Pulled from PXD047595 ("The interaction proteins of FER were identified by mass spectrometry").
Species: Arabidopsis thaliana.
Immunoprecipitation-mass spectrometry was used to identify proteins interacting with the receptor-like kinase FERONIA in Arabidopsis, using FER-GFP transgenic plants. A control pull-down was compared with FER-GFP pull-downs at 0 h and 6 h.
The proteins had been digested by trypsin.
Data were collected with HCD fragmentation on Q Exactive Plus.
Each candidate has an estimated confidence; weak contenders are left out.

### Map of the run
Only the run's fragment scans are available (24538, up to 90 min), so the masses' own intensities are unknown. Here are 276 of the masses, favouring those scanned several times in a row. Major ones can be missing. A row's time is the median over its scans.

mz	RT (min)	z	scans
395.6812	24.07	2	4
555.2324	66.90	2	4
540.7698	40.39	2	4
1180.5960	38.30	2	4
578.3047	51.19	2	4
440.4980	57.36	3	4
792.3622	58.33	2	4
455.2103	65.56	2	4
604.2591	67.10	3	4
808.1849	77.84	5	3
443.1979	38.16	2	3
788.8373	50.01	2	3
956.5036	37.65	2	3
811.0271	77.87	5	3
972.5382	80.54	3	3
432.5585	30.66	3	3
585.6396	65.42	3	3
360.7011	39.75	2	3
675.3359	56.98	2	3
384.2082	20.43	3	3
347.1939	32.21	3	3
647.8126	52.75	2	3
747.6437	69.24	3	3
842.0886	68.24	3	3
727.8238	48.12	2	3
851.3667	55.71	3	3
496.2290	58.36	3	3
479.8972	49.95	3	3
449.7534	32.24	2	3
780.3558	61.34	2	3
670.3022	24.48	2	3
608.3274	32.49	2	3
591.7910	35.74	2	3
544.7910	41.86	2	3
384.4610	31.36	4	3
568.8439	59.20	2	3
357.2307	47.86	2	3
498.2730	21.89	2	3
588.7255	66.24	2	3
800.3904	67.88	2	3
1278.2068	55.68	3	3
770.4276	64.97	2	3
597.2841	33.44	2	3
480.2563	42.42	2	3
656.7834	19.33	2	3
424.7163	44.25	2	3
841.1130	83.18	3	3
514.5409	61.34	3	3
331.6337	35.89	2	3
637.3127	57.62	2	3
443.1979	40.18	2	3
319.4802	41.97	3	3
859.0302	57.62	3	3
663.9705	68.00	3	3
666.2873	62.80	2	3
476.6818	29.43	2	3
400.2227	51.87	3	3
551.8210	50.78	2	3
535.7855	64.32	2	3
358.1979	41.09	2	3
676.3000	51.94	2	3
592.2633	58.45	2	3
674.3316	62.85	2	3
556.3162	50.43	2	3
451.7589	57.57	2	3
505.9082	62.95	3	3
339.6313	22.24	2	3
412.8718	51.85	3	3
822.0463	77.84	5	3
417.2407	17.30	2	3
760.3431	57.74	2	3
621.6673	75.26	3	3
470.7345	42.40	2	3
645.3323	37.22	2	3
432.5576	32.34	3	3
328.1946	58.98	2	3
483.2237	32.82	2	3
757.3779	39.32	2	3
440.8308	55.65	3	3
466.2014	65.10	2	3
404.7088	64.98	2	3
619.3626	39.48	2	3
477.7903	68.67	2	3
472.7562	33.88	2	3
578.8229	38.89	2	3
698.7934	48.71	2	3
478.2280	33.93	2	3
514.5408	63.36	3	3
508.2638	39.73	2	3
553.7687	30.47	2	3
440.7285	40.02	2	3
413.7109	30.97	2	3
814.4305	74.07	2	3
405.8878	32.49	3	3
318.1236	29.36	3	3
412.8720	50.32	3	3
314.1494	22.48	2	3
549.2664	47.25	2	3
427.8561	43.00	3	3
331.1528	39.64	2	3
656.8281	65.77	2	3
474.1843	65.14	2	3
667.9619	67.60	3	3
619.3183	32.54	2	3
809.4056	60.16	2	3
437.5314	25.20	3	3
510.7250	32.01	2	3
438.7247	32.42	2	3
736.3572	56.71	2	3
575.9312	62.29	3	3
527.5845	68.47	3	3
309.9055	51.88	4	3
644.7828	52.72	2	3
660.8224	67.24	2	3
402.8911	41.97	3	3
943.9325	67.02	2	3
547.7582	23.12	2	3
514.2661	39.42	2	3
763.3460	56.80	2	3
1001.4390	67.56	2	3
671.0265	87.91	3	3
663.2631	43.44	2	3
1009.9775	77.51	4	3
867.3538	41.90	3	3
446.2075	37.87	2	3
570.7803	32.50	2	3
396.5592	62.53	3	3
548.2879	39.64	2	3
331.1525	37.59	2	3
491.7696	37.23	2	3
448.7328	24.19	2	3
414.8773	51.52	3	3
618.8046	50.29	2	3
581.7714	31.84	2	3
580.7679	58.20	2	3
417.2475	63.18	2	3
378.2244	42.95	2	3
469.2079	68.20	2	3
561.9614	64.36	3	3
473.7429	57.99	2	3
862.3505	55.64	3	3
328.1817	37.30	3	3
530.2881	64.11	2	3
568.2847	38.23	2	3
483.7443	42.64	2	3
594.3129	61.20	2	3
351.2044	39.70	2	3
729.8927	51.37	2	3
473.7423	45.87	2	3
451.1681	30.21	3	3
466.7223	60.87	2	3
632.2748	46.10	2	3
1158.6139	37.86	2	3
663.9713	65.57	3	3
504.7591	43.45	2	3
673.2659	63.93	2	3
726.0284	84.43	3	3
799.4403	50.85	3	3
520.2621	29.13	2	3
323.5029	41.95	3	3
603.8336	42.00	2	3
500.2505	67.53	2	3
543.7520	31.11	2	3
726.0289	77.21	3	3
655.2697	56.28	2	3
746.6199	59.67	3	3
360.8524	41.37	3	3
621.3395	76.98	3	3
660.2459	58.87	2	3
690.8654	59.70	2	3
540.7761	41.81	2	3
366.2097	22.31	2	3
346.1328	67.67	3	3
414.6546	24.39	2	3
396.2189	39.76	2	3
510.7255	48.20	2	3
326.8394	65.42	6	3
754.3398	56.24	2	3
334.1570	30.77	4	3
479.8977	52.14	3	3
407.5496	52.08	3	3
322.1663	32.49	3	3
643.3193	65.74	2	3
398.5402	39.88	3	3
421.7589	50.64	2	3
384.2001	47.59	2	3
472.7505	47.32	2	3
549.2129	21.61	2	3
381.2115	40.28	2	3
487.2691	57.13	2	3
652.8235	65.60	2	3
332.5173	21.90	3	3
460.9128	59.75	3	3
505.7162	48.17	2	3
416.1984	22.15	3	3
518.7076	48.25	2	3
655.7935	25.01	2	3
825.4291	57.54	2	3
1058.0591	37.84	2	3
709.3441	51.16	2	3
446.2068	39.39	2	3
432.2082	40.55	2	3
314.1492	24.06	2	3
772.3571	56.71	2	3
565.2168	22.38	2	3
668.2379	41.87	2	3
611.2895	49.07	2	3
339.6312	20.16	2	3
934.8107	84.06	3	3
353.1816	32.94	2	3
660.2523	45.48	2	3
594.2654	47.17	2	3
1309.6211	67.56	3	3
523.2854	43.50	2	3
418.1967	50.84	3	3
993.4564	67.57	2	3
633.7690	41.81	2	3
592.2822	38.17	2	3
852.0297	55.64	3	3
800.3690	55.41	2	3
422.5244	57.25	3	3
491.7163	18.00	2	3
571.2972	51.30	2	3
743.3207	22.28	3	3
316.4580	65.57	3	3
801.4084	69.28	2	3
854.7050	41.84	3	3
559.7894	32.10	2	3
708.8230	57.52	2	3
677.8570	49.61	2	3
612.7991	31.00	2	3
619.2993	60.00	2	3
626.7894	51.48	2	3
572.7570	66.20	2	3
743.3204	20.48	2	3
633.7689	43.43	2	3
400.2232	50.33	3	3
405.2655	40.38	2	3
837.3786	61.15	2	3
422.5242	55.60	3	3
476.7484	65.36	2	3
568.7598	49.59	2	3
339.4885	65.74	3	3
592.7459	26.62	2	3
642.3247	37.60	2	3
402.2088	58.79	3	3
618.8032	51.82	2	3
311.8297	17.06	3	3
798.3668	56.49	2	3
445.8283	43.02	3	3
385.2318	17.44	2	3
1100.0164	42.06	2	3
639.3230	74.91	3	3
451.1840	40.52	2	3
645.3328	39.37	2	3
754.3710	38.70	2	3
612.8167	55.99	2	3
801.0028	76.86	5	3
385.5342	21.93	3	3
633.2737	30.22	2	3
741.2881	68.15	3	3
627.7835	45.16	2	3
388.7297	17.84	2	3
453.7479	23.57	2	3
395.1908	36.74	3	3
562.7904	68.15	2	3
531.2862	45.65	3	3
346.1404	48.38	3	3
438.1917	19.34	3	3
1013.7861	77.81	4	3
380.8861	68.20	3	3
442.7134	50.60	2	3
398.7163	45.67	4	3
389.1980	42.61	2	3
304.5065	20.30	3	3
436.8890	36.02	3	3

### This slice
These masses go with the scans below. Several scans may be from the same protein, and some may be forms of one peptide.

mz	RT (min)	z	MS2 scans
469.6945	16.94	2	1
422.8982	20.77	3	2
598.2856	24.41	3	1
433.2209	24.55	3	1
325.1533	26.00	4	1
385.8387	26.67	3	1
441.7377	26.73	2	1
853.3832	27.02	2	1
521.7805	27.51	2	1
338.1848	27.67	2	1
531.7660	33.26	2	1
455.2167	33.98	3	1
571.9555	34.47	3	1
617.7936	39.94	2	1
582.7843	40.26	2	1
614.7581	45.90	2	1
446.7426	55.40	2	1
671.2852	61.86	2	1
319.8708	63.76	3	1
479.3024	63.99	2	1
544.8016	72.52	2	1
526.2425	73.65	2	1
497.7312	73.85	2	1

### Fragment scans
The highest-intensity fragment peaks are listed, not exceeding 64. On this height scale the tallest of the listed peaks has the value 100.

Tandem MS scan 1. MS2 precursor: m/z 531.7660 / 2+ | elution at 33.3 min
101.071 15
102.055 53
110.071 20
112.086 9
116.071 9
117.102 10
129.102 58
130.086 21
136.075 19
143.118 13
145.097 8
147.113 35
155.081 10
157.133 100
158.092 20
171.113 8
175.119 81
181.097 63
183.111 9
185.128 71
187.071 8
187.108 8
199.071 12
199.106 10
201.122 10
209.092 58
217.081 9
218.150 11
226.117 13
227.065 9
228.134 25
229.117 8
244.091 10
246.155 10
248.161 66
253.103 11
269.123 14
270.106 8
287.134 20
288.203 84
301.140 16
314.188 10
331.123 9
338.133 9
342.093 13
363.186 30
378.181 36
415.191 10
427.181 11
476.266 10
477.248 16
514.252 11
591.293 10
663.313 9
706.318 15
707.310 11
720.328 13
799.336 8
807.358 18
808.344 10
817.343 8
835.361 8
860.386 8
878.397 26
Best hit: ALASGGEVC(cam)AK
ID confidence: 99%
Peak identities: 102.055 is immonium E, 129.102 is y1-H2O, 130.086 is y1-NH3, 147.113 is y1, 157.133 is a2, 185.128 is b2, 201.122 is y2-NH3, 218.150 is y2, 244.091 is int. GGE, 331.123 is int. SGGE, 378.181 is y3, 477.248 is y4, 663.313 is y6, 720.328 is y7, 807.358 is y8, 860.386 is y9-H2O, 878.397 is y9

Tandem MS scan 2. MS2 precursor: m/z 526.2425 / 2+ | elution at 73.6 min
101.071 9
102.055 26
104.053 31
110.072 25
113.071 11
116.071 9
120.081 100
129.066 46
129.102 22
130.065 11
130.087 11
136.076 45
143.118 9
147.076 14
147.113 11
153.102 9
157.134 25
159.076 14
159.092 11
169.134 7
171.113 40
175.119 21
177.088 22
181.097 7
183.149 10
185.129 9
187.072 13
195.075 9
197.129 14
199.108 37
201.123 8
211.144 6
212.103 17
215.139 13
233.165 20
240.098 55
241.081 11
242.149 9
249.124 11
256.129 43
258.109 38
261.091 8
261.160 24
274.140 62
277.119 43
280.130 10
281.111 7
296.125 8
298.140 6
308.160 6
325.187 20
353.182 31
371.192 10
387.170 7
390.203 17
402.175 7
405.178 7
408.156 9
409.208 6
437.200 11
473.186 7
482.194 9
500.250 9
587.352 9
Best hit: EQIFEMPTG
ID confidence: 99%
Peak identities: 101.071 is immonium Q, 102.055 is a1, 104.053 is immonium M, 120.081 is immonium F, 159.076 is y2-H2O, 177.088 is y2, 240.098 is b2-H2O, 241.081 is b2-NH3, 256.129 is y3-H2O, 258.109 is b2, 274.140 is y3, 353.182 is b3-H2O, 371.192 is b3, 387.170 is y4-H2O, 390.203 is int. IFE, 405.178 is y4, 408.156 is int. FEM, 500.250 is b4-H2O

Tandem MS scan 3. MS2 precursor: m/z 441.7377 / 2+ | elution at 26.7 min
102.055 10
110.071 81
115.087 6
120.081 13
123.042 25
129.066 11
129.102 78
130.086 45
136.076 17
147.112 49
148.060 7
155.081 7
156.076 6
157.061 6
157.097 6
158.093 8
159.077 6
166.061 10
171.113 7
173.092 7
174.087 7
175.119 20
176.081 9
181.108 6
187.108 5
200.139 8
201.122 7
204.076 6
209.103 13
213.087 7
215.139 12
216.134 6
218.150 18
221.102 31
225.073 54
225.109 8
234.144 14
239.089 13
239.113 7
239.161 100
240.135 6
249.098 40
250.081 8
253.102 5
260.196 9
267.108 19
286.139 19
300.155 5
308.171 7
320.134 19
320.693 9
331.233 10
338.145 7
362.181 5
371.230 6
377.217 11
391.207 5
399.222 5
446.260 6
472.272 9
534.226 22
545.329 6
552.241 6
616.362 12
Best hit: unassigned

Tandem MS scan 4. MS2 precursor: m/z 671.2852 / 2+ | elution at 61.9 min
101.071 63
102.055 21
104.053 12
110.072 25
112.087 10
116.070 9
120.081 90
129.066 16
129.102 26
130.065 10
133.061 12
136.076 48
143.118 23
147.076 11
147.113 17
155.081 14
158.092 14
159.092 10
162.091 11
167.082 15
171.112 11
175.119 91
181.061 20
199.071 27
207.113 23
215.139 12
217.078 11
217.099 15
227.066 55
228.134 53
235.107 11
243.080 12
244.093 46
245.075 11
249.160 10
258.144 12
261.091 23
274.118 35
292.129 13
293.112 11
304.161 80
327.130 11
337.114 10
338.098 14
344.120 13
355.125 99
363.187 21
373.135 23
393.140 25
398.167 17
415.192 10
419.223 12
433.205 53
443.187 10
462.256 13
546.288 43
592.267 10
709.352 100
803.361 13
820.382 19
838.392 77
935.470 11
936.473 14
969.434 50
Best hit: EDQMEYIEER
ID confidence: 50%
Also possible: EDQMEYLEER (prob. 50%)
The sequence fits with Ile and with Leu.
Peak identities, assuming the first: 101.071 is immonium Q, 102.055 is a1, 104.053 is immonium M, 112.087 is immonium R-NH3, 136.076 is immonium Y, 158.092 is y1-NH3, 175.119 is y1, 227.066 is b2-H2O, 243.080 is int. ME-H2O, 244.093 is int. DQ, 245.075 is b2, 261.091 is int. ME, 293.112 is int. EY, 304.161 is y2, 355.125 is b3-H2O, 373.135 is b3, 415.192 is y3-H2O, 433.205 is y3, 546.288 is y4, 709.352 is y5, 820.382 is y6-H2O, 838.392 is y6, 969.434 is y7

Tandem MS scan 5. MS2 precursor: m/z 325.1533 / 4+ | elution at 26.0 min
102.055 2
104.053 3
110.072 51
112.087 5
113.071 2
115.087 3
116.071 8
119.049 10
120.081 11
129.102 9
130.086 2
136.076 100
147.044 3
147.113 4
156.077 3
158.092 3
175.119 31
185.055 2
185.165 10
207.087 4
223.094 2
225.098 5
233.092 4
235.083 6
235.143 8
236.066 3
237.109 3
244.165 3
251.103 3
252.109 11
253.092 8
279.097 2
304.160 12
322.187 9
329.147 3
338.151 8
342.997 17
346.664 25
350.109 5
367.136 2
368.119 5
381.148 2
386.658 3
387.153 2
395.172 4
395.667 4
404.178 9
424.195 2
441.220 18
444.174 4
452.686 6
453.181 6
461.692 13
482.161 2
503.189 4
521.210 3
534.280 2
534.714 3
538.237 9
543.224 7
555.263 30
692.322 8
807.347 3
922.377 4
Best hit: IVYDDHNHER
ID confidence: 99%
Peak identities: 102.055 is immonium E, 110.072 is immonium H, 112.087 is immonium R-NH3, 136.076 is immonium Y, 158.092 is y1-NH3, 175.119 is y1, 185.165 is a2, 225.098 is int. DH-CO, 251.103 is int. YD-CO, 252.109 is int. HN, 253.092 is int. DH, 279.097 is int. YD, 304.160 is y2, 338.151 is y5-NH3++, 346.664 is y5++, 367.136 is int. DHN, 368.119 is int. DDH, 381.148 is int. NHE, 395.172 is y6-H2O++, 395.667 is y6-NH3++, 404.178 is y6++, 424.195 is y3-NH3, 441.220 is y3, 452.686 is y7-H2O++, 453.181 is y7-NH3++, 461.692 is y7++, 482.161 is int. DDHN, 534.714 is y8-NH3++, 538.237 is y4-NH3, 543.224 is y8++, 555.263 is y4, 692.322 is y5, 807.347 is y6, 922.377 is y7

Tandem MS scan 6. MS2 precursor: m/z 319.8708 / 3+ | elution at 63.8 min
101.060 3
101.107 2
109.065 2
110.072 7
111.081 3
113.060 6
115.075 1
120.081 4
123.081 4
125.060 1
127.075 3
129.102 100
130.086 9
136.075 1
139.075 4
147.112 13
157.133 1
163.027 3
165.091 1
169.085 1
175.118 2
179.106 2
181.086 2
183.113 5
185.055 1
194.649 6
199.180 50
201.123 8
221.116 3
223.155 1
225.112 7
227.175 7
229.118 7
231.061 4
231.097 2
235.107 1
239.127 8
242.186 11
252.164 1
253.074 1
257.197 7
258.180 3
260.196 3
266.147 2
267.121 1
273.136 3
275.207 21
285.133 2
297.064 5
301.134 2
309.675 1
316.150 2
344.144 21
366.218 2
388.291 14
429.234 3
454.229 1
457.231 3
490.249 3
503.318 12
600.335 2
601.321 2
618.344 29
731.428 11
Best hit: LLLDDLKK
ID confidence: 99%
Peak identities: 101.107 is immonium K, 129.102 is y1-H2O, 130.086 is y1-NH3, 147.112 is y1, 194.649 is y3++, 199.180 is a2, 201.123 is int. LD-CO, 227.175 is b2, 229.118 is int. LD, 231.061 is int. DD, 242.186 is int. LK, 252.164 is y4++, 257.197 is y2-H2O, 258.180 is y2-NH3, 275.207 is y2, 309.675 is y5++, 344.144 is int. LDD, 366.218 is y6++, 388.291 is y3, 457.231 is int. LLDD, 503.318 is y4, 600.335 is y5-H2O, 601.321 is y5-NH3, 618.344 is y5, 731.428 is y6

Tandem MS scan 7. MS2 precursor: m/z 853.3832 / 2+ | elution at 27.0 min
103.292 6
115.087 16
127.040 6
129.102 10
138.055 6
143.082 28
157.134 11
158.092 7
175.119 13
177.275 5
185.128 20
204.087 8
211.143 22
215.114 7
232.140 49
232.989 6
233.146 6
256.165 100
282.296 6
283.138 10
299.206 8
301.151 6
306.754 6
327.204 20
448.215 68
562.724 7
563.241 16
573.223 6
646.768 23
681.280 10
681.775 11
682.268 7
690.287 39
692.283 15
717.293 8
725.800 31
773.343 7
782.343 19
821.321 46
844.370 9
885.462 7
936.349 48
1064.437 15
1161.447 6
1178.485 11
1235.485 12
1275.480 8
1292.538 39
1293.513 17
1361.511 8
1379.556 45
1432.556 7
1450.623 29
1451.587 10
Best hit: AALASGGNKDEEDSEGR
ID confidence: 99%
Peak identities: 115.087 is a2, 143.082 is b2, 157.134 is int. AL-CO, 158.092 is y1-NH3, 175.119 is y1, 185.128 is int. AL, 215.114 is y2-NH3, 232.140 is y2, 256.165 is b3, 299.206 is a4, 327.204 is b4, 448.215 is y4, 563.241 is y5, 646.768 is y12++, 681.280 is y13-H2O++, 681.775 is y13-NH3++, 690.287 is y13++, 692.283 is y6, 717.293 is y14-NH3++, 725.800 is y14++, 773.343 is y15-H2O++, 782.343 is y15++, 821.321 is y7, 844.370 is precursor-H2O++, 936.349 is y8, 1064.437 is y9, 1161.447 is y10-NH3, 1178.485 is y10, 1292.538 is y12, 1379.556 is y13, 1450.623 is y14

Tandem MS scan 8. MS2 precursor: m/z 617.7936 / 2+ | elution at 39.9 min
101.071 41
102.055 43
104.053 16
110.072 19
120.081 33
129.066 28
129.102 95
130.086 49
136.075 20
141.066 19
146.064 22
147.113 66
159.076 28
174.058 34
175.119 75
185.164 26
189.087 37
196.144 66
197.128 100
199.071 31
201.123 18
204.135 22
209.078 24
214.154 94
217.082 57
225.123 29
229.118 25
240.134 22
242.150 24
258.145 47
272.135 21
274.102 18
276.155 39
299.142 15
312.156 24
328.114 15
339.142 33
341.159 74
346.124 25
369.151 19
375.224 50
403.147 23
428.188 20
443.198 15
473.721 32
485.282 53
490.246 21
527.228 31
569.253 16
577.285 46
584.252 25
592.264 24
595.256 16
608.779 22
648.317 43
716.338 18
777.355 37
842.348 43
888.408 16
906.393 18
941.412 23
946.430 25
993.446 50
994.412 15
Best hit: QLSEEASDVEK
ID confidence: 99%
Peak identities: 101.071 is a1, 102.055 is immonium E, 129.102 is y1-H2O, 130.086 is y1-NH3, 147.113 is y1, 214.154 is a2, 225.123 is b2-NH3, 242.150 is b2, 258.145 is y2-H2O, 274.102 is int. ASD, 276.155 is y2, 312.156 is b3-NH3, 328.114 is int. SEE-H2O, 346.124 is int. SEE, 375.224 is y3, 403.147 is int. EASD, 490.246 is y4, 569.253 is b5-H2O, 577.285 is y5, 608.779 is precursor-H2O++, 648.317 is y6, 777.355 is y7, 842.348 is b8-H2O, 888.408 is y8-H2O, 906.393 is y8, 941.412 is b9-H2O, 993.446 is y9

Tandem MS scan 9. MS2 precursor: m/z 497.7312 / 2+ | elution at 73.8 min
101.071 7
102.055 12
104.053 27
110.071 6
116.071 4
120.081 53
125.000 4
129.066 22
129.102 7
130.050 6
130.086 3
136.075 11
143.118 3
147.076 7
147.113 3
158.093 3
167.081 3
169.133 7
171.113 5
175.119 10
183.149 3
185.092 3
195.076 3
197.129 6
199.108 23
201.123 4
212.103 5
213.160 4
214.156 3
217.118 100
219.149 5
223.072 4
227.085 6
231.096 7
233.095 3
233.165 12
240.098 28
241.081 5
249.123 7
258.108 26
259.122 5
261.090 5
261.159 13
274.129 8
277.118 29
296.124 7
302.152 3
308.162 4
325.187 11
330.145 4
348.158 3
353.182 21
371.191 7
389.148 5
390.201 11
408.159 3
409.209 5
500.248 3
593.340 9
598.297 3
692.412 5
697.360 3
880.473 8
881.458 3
Relative to scan 2, this peptide measures about 57.02 Da lighter. The peaks in common include scan 2's b2 and b3. Moved by the same mass: that scan's y3 to 217.118 (y2 here), y4 to 348.158 (y3 here).
Best hit: EQIFEMPT
ID confidence: 90%
Peak identities: 101.071 is immonium Q, 102.055 is a1, 104.053 is immonium M, 120.081 is immonium F, 199.108 is y2-H2O, 217.118 is y2, 233.095 is int. EM-CO, 233.165 is int. IF-CO, 240.098 is b2-H2O, 241.081 is b2-NH3, 249.123 is int. FE-CO, 258.108 is b2, 261.090 is int. EM, 261.159 is int. IF, 277.118 is int. FE, 330.145 is y3-H2O, 348.158 is y3, 353.182 is b3-H2O, 371.191 is b3, 390.201 is int. IFE, 408.159 is int. FEM, 500.248 is b4-H2O

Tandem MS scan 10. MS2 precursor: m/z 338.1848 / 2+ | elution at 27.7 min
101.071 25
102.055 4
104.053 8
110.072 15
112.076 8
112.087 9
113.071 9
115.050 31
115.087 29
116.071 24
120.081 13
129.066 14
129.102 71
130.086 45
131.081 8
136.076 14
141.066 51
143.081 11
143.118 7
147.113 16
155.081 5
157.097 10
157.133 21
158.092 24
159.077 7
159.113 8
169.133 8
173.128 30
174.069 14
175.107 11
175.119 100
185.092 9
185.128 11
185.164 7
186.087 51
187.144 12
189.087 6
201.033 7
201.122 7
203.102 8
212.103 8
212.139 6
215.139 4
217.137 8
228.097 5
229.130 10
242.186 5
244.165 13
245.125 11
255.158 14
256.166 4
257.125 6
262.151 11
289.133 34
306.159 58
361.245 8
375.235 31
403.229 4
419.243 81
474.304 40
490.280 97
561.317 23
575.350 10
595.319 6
Best hit: GGAAIMR
ID confidence: 98%
Peak identities: 101.071 is int. GA-CO, 104.053 is immonium M, 112.087 is immonium R-NH3, 115.050 is b2, 115.087 is int. AA-CO, 129.066 is int. GA, 143.081 is int. AA, 157.133 is int. AI-CO, 158.092 is a3, 175.119 is y1, 185.128 is int. AI, 186.087 is b3, 229.130 is a4, 256.166 is int. AAI, 257.125 is b4, 289.133 is y2-NH3, 306.159 is y2, 419.243 is y3, 490.280 is y4, 561.317 is y5

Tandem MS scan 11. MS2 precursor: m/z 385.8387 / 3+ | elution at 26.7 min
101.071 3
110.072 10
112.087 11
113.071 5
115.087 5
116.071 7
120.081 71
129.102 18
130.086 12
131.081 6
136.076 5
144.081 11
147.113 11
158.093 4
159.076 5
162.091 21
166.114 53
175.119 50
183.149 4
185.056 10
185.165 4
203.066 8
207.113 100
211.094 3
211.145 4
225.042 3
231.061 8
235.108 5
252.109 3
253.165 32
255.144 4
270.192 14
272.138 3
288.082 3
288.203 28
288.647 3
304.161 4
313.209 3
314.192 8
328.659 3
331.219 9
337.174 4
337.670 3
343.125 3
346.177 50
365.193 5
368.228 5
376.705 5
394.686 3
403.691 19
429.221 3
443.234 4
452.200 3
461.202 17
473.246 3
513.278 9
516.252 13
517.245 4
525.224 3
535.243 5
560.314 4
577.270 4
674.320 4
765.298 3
Best hit: SFDDGTSDRR
ID confidence: 99%
Peak identities: 112.087 is immonium R-NH3, 120.081 is immonium F, 131.081 is int. GT-CO, 158.093 is y1-NH3, 159.076 is int. GT, 166.114 is y2++, 175.119 is y1, 185.056 is int. SD-H2O, 203.066 is int. SD, 207.113 is a2, 231.061 is int. DD, 235.108 is b2, 288.082 is int. DDG, 313.209 is y2-H2O, 314.192 is y2-NH3, 331.219 is y2, 337.174 is y6-H2O++, 346.177 is y6++, 394.686 is y7-H2O++, 403.691 is y7++, 429.221 is y3-NH3, 452.200 is y8-H2O++, 461.202 is y8++, 516.252 is y4-NH3, 674.320 is y6-NH3

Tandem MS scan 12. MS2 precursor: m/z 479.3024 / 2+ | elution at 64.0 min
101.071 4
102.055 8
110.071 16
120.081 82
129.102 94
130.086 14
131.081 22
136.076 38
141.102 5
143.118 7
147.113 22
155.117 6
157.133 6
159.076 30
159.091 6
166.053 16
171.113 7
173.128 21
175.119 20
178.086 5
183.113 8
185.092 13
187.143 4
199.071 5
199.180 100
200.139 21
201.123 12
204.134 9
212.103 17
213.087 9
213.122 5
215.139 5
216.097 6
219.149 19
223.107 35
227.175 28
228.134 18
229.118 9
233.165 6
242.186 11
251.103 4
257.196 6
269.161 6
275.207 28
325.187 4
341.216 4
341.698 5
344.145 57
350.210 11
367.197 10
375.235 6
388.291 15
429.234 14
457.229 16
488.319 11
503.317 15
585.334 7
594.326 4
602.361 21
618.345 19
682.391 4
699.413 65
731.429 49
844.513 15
The same neutral mass as scan 6, at another charge and at about the same time. Recurring here: scan 6's b2, y1, y2, y3, y4, y5 and y6.
Best hit: LLLDDLKK
ID confidence: 99%
Peak identities: 129.102 is y1-H2O, 130.086 is y1-NH3, 147.113 is y1, 199.180 is a2, 227.175 is b2, 257.196 is y2-H2O, 275.207 is y2, 344.145 is int. LDD, 388.291 is y3, 457.229 is int. LLDD, 503.317 is y4, 618.345 is y5, 731.429 is y6, 844.513 is y7

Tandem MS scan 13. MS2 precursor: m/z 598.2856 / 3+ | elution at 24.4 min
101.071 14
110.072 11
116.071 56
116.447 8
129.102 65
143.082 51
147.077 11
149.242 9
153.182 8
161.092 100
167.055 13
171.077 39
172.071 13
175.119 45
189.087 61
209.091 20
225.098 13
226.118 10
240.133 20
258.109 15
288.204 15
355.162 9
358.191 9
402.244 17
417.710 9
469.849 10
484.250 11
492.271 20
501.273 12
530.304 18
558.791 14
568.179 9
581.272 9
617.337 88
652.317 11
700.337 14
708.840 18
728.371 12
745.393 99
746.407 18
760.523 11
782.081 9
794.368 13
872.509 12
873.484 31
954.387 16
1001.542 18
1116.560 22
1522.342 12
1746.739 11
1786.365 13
Best hit: TSSTNGEDQKQSQNLR
ID confidence: 99%
Peak identities: 101.071 is immonium Q, 161.092 is a2, 171.077 is b2-H2O, 172.071 is int. NG, 175.119 is y1, 189.087 is b2, 258.109 is b3-H2O, 288.204 is y2, 402.244 is y3, 492.271 is y8-H2O++, 501.273 is y8++, 530.304 is y4, 558.791 is y9++, 617.337 is y5, 700.337 is y12-NH3++, 708.840 is y12++, 728.371 is y6-NH3, 745.393 is y6, 794.368 is y14-NH3++, 873.484 is y7, 1001.542 is y8, 1116.560 is y9

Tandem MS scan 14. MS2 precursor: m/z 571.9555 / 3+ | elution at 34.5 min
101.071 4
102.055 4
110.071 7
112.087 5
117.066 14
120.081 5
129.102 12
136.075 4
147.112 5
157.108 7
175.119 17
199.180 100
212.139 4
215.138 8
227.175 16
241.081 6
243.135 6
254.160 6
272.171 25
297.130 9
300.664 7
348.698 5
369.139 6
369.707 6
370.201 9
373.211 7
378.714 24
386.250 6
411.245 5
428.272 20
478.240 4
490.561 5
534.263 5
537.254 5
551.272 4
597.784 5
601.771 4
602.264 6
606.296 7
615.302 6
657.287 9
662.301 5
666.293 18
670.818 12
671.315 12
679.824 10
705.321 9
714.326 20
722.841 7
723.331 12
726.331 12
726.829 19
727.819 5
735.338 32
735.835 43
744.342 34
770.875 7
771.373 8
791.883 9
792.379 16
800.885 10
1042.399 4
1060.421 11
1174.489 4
Best hit: LIEEQETDRGDRPR
ID confidence: 99%
Peak identities: 101.071 is immonium Q, 102.055 is immonium E, 112.087 is immonium R-NH3, 157.108 is y1-H2O, 175.119 is y1, 199.180 is a2, 215.138 is int. IE-CO, 227.175 is b2, 243.135 is int. IE, 254.160 is y2-H2O, 272.171 is y2, 300.664 is y5++, 369.707 is y6-H2O++, 370.201 is y6-NH3++, 378.714 is y6++, 411.245 is y3-NH3, 428.272 is y3, 478.240 is y8-NH3++, 534.263 is y13+++, 551.272 is y9++, 606.296 is y10-H2O++, 615.302 is y10++, 670.818 is y11-H2O++, 671.315 is y11-NH3++, 679.824 is y11++, 735.338 is y12-H2O++, 735.835 is y12-NH3++, 744.342 is y12++, 791.883 is y13-H2O++, 792.379 is y13-NH3++, 800.885 is y13++

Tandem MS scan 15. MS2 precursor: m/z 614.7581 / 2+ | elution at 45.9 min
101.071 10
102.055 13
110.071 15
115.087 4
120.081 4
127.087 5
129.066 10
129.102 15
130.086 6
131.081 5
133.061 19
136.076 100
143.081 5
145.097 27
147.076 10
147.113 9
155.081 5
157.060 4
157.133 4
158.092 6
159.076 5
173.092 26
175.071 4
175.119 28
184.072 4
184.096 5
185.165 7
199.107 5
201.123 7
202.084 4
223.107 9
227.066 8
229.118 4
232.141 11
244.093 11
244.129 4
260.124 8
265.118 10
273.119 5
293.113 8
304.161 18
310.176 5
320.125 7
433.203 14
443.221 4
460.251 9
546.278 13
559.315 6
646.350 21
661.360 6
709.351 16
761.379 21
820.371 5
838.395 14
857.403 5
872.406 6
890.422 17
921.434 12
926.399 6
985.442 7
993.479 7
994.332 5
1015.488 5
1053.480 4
Best hit: DQM(ox)EYIEER
ID confidence: 45%
Also possible: DQM(ox)EYLEER (prob. 45%)
The sequence fits with Ile and with Leu.
Peak identities, assuming the first: 101.071 is immonium Q, 102.055 is immonium E, 136.076 is immonium Y, 158.092 is y1-NH3, 175.119 is y1, 227.066 is b2-NH3, 244.093 is b2, 304.161 is y2, 433.203 is y3, 709.351 is y5, 838.395 is y6, 921.434 is y7-CH4SO

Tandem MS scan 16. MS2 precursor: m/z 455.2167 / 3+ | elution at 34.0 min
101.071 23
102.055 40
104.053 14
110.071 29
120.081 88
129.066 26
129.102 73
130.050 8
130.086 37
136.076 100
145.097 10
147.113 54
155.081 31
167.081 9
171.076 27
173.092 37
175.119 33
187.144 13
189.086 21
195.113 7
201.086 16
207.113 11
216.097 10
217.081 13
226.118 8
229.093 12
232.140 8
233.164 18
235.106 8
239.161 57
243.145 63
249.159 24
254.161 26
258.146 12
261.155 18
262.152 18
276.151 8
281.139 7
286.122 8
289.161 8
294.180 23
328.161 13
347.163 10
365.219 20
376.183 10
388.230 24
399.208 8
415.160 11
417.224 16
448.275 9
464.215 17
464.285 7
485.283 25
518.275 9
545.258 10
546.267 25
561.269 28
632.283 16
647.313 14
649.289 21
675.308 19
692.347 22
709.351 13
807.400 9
Best hit: RPYEEQPGMEK
ID confidence: 99%
Peak identities: 101.071 is immonium Q, 102.055 is immonium E, 104.053 is immonium M, 129.102 is y1-H2O, 130.086 is y1-NH3, 136.076 is immonium Y, 147.113 is y1, 254.161 is b2, 258.146 is y2-H2O, 281.139 is y5++, 286.122 is int. PGM, 417.224 is b3, 464.215 is y4, 518.275 is a4, 546.267 is b4, 561.269 is y5, 647.313 is a5, 675.308 is b5

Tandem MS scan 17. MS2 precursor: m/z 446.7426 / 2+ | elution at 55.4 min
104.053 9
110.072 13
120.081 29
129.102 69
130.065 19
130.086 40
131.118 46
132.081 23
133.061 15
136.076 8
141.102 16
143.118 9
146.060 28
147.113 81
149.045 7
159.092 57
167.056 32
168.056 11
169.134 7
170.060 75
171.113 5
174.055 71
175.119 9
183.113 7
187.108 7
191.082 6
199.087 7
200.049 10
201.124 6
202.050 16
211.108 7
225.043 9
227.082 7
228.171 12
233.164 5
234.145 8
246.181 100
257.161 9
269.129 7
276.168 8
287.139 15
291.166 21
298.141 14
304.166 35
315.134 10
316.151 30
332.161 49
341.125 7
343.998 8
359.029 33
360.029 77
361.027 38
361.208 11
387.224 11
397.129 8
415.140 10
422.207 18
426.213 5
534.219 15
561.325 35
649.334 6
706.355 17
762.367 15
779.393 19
Best hit: M(ox)AISDLVK
ID confidence: 95%
Peak identities: 104.053 is immonium M, 129.102 is y1-H2O, 130.086 is y1-NH3, 147.113 is y1, 191.082 is a2, 228.171 is y2-H2O, 246.181 is y2, 298.141 is int. ISD-H2O, 304.166 is a3, 316.151 is int. ISD, 332.161 is b3, 534.219 is b5, 561.325 is y5

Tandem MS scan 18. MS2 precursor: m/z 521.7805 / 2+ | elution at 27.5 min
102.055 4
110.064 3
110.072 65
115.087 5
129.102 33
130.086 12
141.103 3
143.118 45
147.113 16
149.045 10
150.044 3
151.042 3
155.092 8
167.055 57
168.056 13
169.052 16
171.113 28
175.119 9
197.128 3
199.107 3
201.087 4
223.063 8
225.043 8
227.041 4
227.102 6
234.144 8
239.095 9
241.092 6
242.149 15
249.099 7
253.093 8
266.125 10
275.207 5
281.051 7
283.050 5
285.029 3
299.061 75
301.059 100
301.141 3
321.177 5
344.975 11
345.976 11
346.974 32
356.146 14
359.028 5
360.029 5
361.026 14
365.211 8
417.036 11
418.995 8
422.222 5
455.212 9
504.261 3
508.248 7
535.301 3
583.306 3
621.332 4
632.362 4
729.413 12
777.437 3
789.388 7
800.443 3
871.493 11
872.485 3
Best hit: HQELLTSSK
ID confidence: 99%
Peak identities: 102.055 is immonium E, 110.072 is immonium H, 129.102 is y1-H2O, 130.086 is y1-NH3, 147.113 is y1, 234.144 is y2, 249.099 is b2-NH3, 266.125 is b2, 321.177 is y3, 422.222 is y4, 508.248 is b4, 535.301 is y5, 621.332 is b5, 777.437 is y7

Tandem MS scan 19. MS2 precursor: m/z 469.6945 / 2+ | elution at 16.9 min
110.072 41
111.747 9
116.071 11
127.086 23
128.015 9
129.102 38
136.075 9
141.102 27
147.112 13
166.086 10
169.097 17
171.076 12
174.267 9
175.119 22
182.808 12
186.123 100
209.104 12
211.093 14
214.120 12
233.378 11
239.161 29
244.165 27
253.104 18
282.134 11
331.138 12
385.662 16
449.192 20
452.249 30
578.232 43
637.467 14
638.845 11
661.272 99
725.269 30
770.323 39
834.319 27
Best hit: NVM(ox)ENC(cam)R
ID confidence: 95%
Peak identities: 175.119 is y1, 186.123 is a2, 214.120 is b2, 449.192 is y3, 578.232 is y4, 661.272 is y5-CH4SO, 725.269 is y5

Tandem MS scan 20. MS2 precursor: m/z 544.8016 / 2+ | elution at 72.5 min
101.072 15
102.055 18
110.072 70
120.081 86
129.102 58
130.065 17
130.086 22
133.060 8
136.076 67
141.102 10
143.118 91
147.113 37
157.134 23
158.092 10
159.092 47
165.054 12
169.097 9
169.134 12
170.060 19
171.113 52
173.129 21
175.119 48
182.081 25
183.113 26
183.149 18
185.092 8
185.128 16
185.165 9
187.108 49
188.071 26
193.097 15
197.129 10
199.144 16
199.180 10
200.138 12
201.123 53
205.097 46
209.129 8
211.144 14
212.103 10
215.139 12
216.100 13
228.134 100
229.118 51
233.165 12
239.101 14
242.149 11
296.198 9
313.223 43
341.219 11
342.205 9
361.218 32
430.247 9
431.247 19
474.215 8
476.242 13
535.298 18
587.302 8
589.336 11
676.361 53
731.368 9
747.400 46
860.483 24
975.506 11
Best hit: LDLASLDSVR
ID confidence: 99%
Peak identities: 158.092 is y1-NH3, 175.119 is y1, 201.123 is a2, 229.118 is b2, 342.205 is b3, 361.218 is y3, 476.242 is y4, 589.336 is y5, 676.361 is y6, 747.400 is y7, 860.483 is y8, 975.506 is y9

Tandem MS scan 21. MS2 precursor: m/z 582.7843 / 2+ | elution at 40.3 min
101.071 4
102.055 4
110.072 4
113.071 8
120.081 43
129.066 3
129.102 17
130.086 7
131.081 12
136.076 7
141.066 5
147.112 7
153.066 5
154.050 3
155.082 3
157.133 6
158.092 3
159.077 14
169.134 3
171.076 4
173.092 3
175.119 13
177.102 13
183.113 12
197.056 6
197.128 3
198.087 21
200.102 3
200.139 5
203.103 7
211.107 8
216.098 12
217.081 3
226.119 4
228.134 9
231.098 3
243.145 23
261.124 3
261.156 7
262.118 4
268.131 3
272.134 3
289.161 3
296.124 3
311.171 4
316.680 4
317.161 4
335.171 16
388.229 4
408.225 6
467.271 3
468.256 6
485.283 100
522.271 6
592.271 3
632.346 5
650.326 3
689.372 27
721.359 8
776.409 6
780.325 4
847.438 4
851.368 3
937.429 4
Best hit: LNTDAQNFNK
ID confidence: 99%
Peak identities: 101.071 is immonium Q, 120.081 is immonium F, 129.102 is y1-H2O, 130.086 is y1-NH3, 147.112 is y1, 200.139 is a2, 211.107 is b2-NH3, 228.134 is b2, 243.145 is y2-H2O, 261.156 is y2, 311.171 is b3-H2O, 408.225 is y3, 522.271 is y4, 650.326 is y5, 721.359 is y6, 937.429 is y8

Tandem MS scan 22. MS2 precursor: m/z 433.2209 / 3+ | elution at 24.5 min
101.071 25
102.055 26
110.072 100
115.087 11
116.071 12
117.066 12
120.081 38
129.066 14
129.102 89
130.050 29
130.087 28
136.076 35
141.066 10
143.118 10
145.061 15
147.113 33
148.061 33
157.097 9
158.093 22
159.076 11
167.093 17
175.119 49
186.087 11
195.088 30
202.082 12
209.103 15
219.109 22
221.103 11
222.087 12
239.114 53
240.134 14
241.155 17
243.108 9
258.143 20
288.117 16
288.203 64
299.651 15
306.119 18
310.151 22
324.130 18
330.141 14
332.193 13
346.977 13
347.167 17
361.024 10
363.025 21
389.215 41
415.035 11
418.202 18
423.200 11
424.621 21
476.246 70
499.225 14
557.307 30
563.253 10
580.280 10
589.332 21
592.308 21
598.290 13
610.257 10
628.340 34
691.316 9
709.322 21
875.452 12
Best hit: VGEHGTQLSGGQK
ID confidence: 99%
Peak identities: 101.071 is immonium Q, 102.055 is immonium E, 110.072 is immonium H, 129.102 is a2, 130.087 is y1-NH3, 147.113 is y1, 157.097 is b2, 202.082 is int. SGG, 243.108 is int. GGQ, 258.143 is a3, 306.119 is int. GEH-H2O, 324.130 is int. GEH, 330.141 is int. SGGQ, 332.193 is y3, 389.215 is y4, 423.200 is b4, 476.246 is y5, 563.253 is b6-H2O, 589.332 is y6, 691.316 is b7-H2O, 709.322 is b7, 875.452 is y9

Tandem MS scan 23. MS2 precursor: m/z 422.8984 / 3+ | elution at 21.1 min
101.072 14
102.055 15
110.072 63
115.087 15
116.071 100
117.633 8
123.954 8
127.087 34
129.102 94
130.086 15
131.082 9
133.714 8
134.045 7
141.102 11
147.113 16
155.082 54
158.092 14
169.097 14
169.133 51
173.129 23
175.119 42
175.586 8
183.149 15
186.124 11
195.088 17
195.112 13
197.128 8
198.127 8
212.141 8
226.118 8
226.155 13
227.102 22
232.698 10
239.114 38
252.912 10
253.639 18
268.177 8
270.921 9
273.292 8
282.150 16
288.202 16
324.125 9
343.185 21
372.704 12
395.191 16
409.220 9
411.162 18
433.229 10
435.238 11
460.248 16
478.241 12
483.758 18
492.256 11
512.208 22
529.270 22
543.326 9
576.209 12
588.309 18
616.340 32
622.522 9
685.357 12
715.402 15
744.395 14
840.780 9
Best hit: not identified

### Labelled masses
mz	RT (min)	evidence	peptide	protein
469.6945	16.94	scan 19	NVM(ox)ENC(cam)R	GAD1
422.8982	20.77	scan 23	unknown	-
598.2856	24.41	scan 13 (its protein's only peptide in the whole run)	TSSTNGEDQKQSQNLR	CCOAOMT1 (rests on one peptide)
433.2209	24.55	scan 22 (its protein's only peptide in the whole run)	VGEHGTQLSGGQK	ABCB4 (or a close relative) (rests on one peptide)
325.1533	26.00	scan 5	IVYDDHNHER	UCR1-1 (or a close relative)
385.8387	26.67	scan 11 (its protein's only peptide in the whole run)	SFDDGTSDRR	RPL27B (rests on one peptide)
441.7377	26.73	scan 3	unknown	-
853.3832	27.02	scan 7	AALASGGNKDEEDSEGR	AKR2A (or a close relative)
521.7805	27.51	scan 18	HQELLTSSK	DRP3A
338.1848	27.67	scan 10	GGAAIMR	psaD1 (or a close relative)
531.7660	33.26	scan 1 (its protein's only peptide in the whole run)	ALASGGEVC(cam)AK	3BETAHSD/D1 (rests on one peptide)
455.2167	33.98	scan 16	RPYEEQPGMEK	Selenoprotein O (A0A178U9F5)
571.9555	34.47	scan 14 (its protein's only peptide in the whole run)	LIEEQETDRGDRPR	PNSL5 (rests on one peptide)
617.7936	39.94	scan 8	QLSEEASDVEK	PORB
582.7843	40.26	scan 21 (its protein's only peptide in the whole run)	LNTDAQNFNK	APG (rests on one peptide)
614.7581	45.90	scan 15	DQM(ox)EYIEER (I or L uncertain)	HSP90-3 (or a close relative)
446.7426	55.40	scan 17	M(ox)AISDLVK	CCT2
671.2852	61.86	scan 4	EDQMEYIEER (I or L uncertain)	HSP90-3 (or a close relative)
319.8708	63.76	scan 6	LLLDDLKK	PORB (or a close relative)
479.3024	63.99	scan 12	LLLDDLKK	PORB (or a close relative)
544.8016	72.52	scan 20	LDLASLDSVR	PORB (or a close relative)
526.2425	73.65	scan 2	EQIFEMPTG	psaD1 (or a close relative)
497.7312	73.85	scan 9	EQIFEMPT	psaD1 (or a close relative)

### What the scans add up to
- Scans 2, 9 and 10: 3 peptides of Photosystem I reaction center subunit II-1, chloroplastic (psaD1, Q9S7H1). These scans cover residues 107-121 of its 208 residues. Each could also come from a close relative.
- Scans 4 and 15: 2 peptides of Heat shock protein 90-3 (HSP90-3, P51818). These scans cover residues 180-189 of its 699 residues. Each could also come from a close relative.
- Scans 6, 8, 12 and 20: 3 peptides of Protochlorophyllide reductase B, chloroplastic (PORB, P21218). These scans cover residues 145-154, 208-215 and 376-386 of its 401 residues. 2 of the peptides could also come from a close relative.